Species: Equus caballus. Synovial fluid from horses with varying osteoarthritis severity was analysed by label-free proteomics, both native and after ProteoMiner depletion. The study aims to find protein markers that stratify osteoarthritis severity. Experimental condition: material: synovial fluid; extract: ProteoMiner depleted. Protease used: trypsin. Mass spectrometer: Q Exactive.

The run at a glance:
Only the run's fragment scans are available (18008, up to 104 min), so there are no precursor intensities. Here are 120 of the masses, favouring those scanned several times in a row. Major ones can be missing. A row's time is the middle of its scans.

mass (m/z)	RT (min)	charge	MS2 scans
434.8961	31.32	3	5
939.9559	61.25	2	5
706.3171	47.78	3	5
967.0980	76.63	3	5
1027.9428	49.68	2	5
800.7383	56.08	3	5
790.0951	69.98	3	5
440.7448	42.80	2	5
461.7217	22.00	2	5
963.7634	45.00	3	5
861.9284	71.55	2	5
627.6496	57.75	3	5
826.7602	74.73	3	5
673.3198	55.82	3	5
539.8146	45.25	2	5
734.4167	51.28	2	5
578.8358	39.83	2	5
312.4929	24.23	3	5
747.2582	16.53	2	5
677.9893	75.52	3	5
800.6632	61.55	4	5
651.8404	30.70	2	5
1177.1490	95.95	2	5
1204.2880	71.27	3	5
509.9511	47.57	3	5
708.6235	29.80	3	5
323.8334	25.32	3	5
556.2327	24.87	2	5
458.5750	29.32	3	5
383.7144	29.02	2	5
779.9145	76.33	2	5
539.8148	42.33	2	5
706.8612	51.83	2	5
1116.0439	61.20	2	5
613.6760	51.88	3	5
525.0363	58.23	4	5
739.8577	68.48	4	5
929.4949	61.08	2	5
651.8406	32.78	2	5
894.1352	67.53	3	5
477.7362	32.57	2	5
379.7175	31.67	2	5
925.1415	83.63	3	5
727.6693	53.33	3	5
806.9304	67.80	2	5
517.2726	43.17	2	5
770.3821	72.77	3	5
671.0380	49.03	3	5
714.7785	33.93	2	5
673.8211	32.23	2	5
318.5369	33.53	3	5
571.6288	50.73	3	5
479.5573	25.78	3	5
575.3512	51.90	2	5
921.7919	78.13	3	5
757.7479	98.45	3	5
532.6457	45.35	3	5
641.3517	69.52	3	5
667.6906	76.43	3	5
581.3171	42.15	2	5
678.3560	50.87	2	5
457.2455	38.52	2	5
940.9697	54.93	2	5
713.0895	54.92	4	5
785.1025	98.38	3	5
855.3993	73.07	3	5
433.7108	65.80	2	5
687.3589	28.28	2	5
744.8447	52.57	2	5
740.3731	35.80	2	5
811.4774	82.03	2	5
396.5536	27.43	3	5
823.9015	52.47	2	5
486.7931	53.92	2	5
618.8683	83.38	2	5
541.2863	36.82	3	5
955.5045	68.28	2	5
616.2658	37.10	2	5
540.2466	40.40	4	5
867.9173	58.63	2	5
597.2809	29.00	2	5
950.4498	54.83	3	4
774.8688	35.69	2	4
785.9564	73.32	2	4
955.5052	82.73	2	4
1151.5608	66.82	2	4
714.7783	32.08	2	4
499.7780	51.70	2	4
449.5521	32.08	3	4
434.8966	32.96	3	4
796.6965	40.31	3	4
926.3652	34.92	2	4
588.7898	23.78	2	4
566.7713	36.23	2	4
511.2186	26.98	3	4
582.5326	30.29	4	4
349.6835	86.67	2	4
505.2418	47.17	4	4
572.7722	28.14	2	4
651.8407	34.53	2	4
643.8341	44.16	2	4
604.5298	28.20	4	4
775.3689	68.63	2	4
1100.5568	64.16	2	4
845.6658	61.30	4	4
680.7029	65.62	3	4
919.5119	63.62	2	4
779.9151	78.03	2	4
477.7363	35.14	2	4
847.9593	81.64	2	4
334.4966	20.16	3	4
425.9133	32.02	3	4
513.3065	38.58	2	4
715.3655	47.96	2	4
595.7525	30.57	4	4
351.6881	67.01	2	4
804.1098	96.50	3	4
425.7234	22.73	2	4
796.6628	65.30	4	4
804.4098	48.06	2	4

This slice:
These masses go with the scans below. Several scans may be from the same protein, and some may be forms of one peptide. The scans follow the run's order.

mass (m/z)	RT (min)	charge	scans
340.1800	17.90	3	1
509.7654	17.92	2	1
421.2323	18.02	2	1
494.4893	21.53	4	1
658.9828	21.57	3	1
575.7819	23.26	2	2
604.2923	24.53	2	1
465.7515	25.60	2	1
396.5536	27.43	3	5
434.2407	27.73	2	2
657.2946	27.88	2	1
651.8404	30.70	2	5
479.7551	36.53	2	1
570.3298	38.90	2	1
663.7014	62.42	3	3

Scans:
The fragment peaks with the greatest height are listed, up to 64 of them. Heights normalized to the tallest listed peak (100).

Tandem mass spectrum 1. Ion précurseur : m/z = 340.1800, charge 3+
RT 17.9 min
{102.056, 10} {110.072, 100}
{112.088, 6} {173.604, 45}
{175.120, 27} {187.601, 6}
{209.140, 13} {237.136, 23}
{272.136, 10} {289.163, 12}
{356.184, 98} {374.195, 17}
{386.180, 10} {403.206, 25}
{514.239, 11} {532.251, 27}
Assignment: HVHLENNR - 0.99
Fragment ions: 110.072 is imm H, 356.184 is b3-18, 175.120 is y1, 532.251 is y4, 403.206 is y3, 237.136 is b2, 374.195 is b3, 209.140 is a2, 289.163 is y2, 514.239 is y4-18, 102.056 is imm E, 272.136 is y2-17, 386.180 is y3-17, 112.088 is imm R-17, 187.601 is b3^2

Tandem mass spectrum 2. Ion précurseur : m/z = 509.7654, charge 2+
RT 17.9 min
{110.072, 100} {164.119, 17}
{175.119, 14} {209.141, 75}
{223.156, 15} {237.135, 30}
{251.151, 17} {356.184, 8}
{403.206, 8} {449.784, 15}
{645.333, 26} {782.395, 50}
The same neutral mass as scan 1, at another charge and at about the same time. Shared peaks include that scan's b2, y1 and y3.
Assignment: HVHLENNR - 0.99
Fragment ions: 110.072 is imm H, 209.141 is a2, 782.395 is y6, 237.135 is b2, 645.333 is y5, 251.151 is int HL, 223.156 is int HL-28, 175.119 is y1, 356.184 is b3-18, 403.206 is y3

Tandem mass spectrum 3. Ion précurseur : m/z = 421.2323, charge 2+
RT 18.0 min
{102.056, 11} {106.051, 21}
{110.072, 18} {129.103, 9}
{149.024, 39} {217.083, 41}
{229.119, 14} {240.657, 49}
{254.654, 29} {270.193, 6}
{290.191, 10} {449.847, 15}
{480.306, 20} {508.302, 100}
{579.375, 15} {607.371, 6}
Assignment: LRTHVES - 0.98
Fragment ions: 508.302 is b4, 217.083 is y2-18, 254.654 is b4^2, 106.051 is y1, 480.306 is a4, 110.072 is imm H, 579.375 is a5, 229.119 is int VE, 102.056 is imm E, 270.193 is b2, 607.371 is b5

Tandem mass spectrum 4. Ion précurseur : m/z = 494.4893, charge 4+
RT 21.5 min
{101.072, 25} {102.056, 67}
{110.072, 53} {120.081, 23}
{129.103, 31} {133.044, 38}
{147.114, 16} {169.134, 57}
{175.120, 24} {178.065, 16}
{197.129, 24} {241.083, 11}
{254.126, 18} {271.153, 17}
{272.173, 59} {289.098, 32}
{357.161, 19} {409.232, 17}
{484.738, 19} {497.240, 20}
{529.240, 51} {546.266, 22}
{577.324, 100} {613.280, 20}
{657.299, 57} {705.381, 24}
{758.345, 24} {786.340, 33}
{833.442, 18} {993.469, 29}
Assignment: NREEQEPVC(+57.02)QQPAHPR - 0.99
Fragment ions: 577.324 is y5, 102.056 is imm E, 272.173 is y2, 169.134 is int PV-28, 657.299 is b5, 110.072 is imm H, 529.240 is b4, 133.044 is imm C(cam), 786.340 is b6, 289.098 is int C(+57.02)Q, 993.469 is y8, 101.072 is imm Q, 197.129 is int PV, 175.120 is y1, 705.381 is y6, 758.345 is a6, 613.280 is int PVC(+57.02)QQ, 497.240 is y8^2, 357.161 is int PVC(+57.02), 833.442 is y7, 254.126 is b2-17, 271.153 is b2, 409.232 is y3

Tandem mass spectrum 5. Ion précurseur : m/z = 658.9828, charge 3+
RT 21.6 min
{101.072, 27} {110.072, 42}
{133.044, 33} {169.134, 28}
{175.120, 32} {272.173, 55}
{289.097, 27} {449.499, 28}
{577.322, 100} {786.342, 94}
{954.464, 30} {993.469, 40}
The same neutral mass as scan 4, at another charge and at about the same time. Recurring here: that scan's b6, y1, y2, y5 and y8.
Assignment: NREEQEPVC(+57.02)QQPAHPR - 0.90
Fragment ions: 577.322 is y5, 786.342 is b6, 272.173 is y2, 110.072 is imm H, 993.469 is y8, 133.044 is imm C(cam), 175.120 is y1, 289.097 is int C(+57.02)Q, 101.072 is imm Q

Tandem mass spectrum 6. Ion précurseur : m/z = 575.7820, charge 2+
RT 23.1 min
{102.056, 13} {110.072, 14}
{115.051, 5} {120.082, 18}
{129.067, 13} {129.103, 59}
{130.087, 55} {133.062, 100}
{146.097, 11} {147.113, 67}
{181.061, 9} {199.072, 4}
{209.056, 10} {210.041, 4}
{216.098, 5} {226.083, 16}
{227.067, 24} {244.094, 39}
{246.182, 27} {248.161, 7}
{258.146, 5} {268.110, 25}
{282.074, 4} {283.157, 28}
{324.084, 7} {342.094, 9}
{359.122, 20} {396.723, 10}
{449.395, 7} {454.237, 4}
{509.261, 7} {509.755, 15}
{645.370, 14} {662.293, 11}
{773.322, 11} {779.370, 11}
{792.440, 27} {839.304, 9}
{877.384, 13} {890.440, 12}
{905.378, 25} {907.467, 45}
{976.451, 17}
Assignment: DQDFNREVK - 0.99
Fragment ions: 147.113 is y1, 129.103 is y1-18, 130.087 is y1-17, 907.467 is y7, 244.094 is b2, 246.182 is y2, 792.440 is y6, 905.378 is b7, 227.067 is b2-17, 359.122 is b3, 120.082 is imm F, 226.083 is b2-18, 509.755 is y8-17^2, 645.370 is y5, 102.056 is imm E, 877.384 is a7, 890.440 is y7-17, 396.723 is y6^2, 342.094 is b3-17, 509.261 is y8-18^2, 216.098 is a2, 454.237 is y7^2

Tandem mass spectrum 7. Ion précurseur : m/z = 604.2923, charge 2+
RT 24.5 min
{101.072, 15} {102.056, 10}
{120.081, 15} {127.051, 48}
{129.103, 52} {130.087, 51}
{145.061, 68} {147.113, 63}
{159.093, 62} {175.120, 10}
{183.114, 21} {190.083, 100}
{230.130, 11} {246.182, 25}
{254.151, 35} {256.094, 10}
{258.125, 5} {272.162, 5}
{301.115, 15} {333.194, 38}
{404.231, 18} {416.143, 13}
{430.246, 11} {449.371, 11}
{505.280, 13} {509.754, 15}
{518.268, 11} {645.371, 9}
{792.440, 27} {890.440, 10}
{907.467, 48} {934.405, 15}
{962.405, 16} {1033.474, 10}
Relative to scan 6, this peptide measures about 57.02 Da heavier. The peaks in common include scan 6's y1, y2, y5, y6 and y7. Moved by the same mass: that scan's b2 to 301.115, b3 to 416.143, b7 to 962.405.
Assignment: (+57.02)-DQDFNREVK - 0.85
Fragment ions: 145.061 is a1, 147.113 is y1, 129.103 is y1-18, 130.087 is y1-17, 907.467 is y7, 792.440 is y6, 246.182 is y2, 962.405 is b7, 101.072 is imm Q, 120.081 is imm F, 934.405 is a7, 301.115 is b2, 509.754 is y8-17^2, 416.143 is b3, 518.268 is y8^2, 890.440 is y7-17, 102.056 is imm E, 645.371 is y5

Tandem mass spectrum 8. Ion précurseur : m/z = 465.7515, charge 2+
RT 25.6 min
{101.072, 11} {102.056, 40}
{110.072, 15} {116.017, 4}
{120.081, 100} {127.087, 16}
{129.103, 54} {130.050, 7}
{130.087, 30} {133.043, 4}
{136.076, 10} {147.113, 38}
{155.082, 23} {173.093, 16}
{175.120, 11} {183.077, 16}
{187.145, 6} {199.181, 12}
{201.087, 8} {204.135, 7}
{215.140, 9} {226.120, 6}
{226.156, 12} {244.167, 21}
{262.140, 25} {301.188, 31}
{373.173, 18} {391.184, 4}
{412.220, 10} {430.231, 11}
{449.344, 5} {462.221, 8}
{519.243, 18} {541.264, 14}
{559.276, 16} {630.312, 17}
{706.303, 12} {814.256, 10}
Assignment: EGVSVSAPGK - 0.85; TAKEPQEK - 0.05
Fragment ions for the first candidate: 129.103 is y1-18, 102.056 is a1, 147.113 is y1, 301.188 is y3, 130.087 is y1-17, 373.173 is b4, 630.312 is b7, 559.276 is b6, 541.264 is b6-18, 204.135 is y2, 226.120 is int APG

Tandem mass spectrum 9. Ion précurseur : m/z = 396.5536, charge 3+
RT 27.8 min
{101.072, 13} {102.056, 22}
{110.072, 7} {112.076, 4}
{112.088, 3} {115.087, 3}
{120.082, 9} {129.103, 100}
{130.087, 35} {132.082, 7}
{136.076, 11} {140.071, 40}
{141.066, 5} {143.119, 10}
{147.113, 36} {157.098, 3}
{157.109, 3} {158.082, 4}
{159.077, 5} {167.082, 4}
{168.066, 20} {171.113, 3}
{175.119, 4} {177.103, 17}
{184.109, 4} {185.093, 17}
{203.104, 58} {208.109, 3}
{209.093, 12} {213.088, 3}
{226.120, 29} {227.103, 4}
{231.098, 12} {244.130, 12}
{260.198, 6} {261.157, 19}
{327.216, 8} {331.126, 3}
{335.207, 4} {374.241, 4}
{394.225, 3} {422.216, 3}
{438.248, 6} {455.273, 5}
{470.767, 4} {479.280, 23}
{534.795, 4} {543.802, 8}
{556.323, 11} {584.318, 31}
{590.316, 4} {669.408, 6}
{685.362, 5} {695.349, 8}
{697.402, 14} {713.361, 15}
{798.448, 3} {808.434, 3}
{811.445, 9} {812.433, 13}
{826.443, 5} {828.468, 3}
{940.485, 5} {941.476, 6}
Assignment: TEGLRQELNK - 0.99
Fragment ions: 129.103 is y1-18, 203.104 is a2, 147.113 is y1, 130.087 is y1-17, 479.280 is y8^2, 102.056 is imm E, 261.157 is y2, 101.072 is imm Q, 231.098 is b2, 244.130 is y2-17, 327.216 is int GLR, 543.802 is y9^2, 455.273 is int GLRQ, 685.362 is b6, 470.767 is y8-17^2, 374.241 is y3, 534.795 is y9-18^2, 213.088 is b2-18, 112.088 is imm R-17, 394.225 is y6^2

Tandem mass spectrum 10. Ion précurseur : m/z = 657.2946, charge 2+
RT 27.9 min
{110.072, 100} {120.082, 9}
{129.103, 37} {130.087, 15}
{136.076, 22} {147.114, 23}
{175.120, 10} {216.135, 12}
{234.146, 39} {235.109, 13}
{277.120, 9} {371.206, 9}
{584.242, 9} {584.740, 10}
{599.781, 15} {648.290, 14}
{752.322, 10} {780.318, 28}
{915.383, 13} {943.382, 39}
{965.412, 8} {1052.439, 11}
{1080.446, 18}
Assignment: DGGGASLAEYHSK + a sodium ion in place of a proton (+21.982 Da) (site open) - 0.40
Fragment ions: 110.072 is imm H, 234.146 is y2, 943.382 is b10, 129.103 is y1-18, 780.318 is b9, 147.114 is y1, 136.076 is imm Y, 1080.446 is b11, 130.087 is y1-17, 648.290 is precursor-18^2, 915.383 is a10, 216.135 is y2-18, 752.322 is a9, 584.740 is b12^2 iso1, 371.206 is y3, 584.242 is b12^2

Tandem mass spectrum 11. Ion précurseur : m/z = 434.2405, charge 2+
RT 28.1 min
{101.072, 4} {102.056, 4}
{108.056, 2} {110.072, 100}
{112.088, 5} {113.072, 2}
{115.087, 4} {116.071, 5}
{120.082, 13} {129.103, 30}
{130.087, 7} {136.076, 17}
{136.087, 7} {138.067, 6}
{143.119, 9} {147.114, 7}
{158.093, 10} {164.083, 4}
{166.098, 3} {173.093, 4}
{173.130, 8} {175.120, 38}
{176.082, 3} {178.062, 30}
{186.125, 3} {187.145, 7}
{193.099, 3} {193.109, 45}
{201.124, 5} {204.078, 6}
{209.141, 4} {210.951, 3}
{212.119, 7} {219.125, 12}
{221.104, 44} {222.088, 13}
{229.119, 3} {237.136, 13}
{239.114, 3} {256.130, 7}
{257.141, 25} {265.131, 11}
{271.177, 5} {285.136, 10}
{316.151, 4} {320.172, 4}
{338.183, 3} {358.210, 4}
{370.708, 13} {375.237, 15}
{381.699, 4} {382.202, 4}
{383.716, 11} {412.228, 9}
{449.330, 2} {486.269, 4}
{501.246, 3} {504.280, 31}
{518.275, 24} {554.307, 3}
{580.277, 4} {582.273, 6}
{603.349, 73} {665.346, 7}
Assignment: (+26.02)-THVESLR - 0.90
Fragment ions: 110.072 is imm H, 603.349 is y5, 175.120 is y1, 504.280 is y4, 375.237 is y3, 370.708 is y6^2, 237.136 is a2, 265.131 is b2, 158.093 is y1-17, 173.130 is int SL-28, 271.177 is y2-17, 201.124 is int SL, 112.088 is imm R-17, 316.151 is int VES, 358.210 is y3-17, 102.056 is imm E, 486.269 is y4-18, 580.277 is b5, 229.119 is int VE

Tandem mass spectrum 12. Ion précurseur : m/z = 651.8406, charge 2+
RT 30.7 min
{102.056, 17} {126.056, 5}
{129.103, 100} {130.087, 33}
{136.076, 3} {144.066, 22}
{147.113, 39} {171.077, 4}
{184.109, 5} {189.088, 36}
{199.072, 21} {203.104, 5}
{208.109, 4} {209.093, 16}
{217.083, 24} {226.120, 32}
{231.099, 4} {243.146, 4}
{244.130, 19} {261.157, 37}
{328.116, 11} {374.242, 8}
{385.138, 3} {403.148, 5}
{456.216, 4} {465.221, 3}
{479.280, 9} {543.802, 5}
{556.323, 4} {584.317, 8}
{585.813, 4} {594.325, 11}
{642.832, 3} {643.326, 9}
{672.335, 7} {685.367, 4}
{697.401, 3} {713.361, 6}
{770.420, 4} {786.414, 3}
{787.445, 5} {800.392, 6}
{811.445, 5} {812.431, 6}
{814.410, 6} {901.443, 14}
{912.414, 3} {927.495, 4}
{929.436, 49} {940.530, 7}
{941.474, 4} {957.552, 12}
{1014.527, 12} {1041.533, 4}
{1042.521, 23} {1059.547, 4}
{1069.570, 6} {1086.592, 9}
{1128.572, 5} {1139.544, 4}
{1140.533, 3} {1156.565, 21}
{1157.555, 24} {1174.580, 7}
Compared with scan 9, the neutral mass is about 115.03 Da heavier. Shared peaks include that scan's y1, y2, y3, y8^2 and y9^2. Shifted by that mass: scan 9's b6 to 800.392 (b7 here).
Assignment: DTEGLRQELNK - 0.99
Fragment ions: 129.103 is y1-18, 929.436 is b8, 147.113 is y1, 261.157 is y2, 189.088 is a2, 130.087 is y1-17, 217.083 is b2, 1042.521 is b9, 199.072 is b2-18, 1156.565 is b10, 244.130 is y2-17, 102.056 is imm E, 901.443 is a8, 957.552 is y8, 1014.527 is a9, 594.325 is y10^2, 328.116 is b3-18, 643.326 is precursor-17^2, 1086.592 is y9, 479.280 is y8^2, 374.242 is y3, 672.335 is b6, 940.530 is y8-17, 1069.570 is y9-17, 800.392 is b7, 403.148 is b4, 787.445 is y6, 1128.572 is a10, 203.104 is int TE-28, 543.802 is y9^2, 456.216 is b8-18^2, 770.420 is y6-17, 1139.544 is b10-17, 231.099 is int TE, 585.813 is y10-17^2, 243.146 is y2-18, 912.414 is b8-17, 642.832 is precursor-18^2, 385.138 is b4-18, 465.221 is b8^2

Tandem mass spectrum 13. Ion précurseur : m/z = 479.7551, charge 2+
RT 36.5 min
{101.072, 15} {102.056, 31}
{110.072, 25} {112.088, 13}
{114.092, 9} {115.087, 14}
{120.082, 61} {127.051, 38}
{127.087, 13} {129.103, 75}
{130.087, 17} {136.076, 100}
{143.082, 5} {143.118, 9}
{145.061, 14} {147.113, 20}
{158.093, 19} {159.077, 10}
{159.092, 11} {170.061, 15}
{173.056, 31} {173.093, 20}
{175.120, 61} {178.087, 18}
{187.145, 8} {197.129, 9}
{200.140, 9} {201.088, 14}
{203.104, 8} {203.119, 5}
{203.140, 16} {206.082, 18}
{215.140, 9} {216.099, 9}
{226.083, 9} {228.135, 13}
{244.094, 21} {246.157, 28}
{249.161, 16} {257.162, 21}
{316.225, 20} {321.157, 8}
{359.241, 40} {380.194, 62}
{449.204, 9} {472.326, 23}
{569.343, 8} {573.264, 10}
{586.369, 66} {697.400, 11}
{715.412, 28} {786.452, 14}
Assignment: GDAENLLAR - 0.99
Fragment ions: 586.369 is y5, 175.120 is y1, 359.241 is y3, 173.056 is b2, 102.056 is imm E, 246.157 is y2, 715.412 is y6, 472.326 is y4, 244.094 is b3, 158.093 is y1-17, 786.452 is y7, 145.061 is a2, 112.088 is imm R-17, 697.400 is y6-18, 216.099 is a3, 226.083 is b3-18, 569.343 is y5-17

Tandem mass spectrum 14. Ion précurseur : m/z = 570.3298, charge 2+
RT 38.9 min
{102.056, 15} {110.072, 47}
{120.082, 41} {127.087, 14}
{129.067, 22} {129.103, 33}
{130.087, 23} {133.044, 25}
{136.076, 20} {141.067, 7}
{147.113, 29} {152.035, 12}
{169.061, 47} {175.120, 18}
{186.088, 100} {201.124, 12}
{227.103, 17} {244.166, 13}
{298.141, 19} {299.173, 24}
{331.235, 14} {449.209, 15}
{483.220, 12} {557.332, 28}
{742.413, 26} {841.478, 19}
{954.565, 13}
Assignment: GQLVANPEALK - 0.99
Fragment ions: 186.088 is b2, 169.061 is b2-17, 129.103 is y1-18, 147.113 is y1, 557.332 is y5, 742.413 is y7, 299.173 is b3, 130.087 is y1-17, 841.478 is y8, 298.141 is int PEA, 227.103 is int PE, 102.056 is imm E, 331.235 is y3, 954.565 is y9

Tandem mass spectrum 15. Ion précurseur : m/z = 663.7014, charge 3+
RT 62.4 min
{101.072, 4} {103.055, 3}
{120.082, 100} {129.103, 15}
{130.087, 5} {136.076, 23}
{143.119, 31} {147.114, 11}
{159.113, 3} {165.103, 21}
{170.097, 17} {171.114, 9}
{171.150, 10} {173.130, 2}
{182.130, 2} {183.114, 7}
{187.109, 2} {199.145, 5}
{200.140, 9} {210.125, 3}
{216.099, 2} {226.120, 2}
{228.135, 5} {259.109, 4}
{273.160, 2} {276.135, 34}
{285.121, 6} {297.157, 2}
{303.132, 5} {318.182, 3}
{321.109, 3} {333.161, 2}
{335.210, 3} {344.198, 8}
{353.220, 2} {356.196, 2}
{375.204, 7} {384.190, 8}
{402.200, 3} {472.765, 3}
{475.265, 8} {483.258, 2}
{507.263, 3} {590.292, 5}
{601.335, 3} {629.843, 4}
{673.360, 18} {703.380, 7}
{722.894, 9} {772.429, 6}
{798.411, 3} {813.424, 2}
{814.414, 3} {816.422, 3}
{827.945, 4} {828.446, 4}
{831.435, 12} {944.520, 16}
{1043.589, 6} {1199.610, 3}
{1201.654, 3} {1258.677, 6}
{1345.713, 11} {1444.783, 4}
Assignment: GIFQVVSGGTVLQLDRGDK - 0.99
Fragment ions: 120.082 is imm F, 276.135 is int FQ, 143.119 is a2, 673.360 is y13^2, 944.520 is y8, 129.103 is y1-18, 831.435 is y7, 147.114 is y1, 1345.713 is y13, 171.150 is int VV-28, 171.114 is b2, 722.894 is y14^2, 200.140 is int QV-28, 475.265 is y4, 375.204 is int FQV, 703.380 is y6, 1258.677 is y12, 1043.589 is y9, 772.429 is y15^2, 130.087 is y1-17, 228.135 is int QV, 199.145 is int VV, 303.132 is int SGGT, 590.292 is y5, 828.446 is y16-17^2 iso1, 101.072 is imm Q, 629.843 is y12^2, 1444.783 is y14, 827.945 is y16-17^2, 318.182 is b3, 601.335 is y11^2, 814.414 is y7-17, 159.113 is int VS-28, 1201.654 is y11, 472.765 is y8^2, 187.109 is int VS, 216.099 is int GGT, 813.424 is y7-18

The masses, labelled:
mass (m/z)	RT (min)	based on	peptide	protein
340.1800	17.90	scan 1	HVHLENNR	CHAD
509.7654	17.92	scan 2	HVHLENNR	CHAD
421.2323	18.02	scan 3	LRTHVES	APOA1
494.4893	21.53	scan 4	NREEQEPVC(+57.02)QQPAHPR	DBNL
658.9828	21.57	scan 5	NREEQEPVC(+57.02)QQPAHPR	DBNL
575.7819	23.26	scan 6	DQDFNREVK	Prothrombin (F7BFJ1)
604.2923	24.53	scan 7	(+57.02)-DQDFNREVK	Prothrombin (F7BFJ1)
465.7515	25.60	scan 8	EGVSVSAPGK	COL14A1
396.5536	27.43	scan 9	TEGLRQELNK	APOA1
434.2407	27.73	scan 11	(+26.02)-THVESLR	APOA1
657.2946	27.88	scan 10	DGGGASLAEYHSK with a sodium ion in place of a proton (+21.982 Da); the site is not settled (only a guess)	APOA1, if the peptide is right
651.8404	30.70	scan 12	DTEGLRQELNK	APOA1
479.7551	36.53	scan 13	GDAENLLAR	DKK3
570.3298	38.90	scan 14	GQLVANPEALK	a variant or close relative of GBP1
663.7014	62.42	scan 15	GIFQVVSGGTVLQLDRGDK	C1QA

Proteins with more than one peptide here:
- Scans 3, 9, 11 and 12: 4 peptides of Apolipoprotein A-I (APOA1, A0A9L0RR06). These scans cover residues 101-111 and 160-168 of its 251 residues. Scan 10 may belong here too.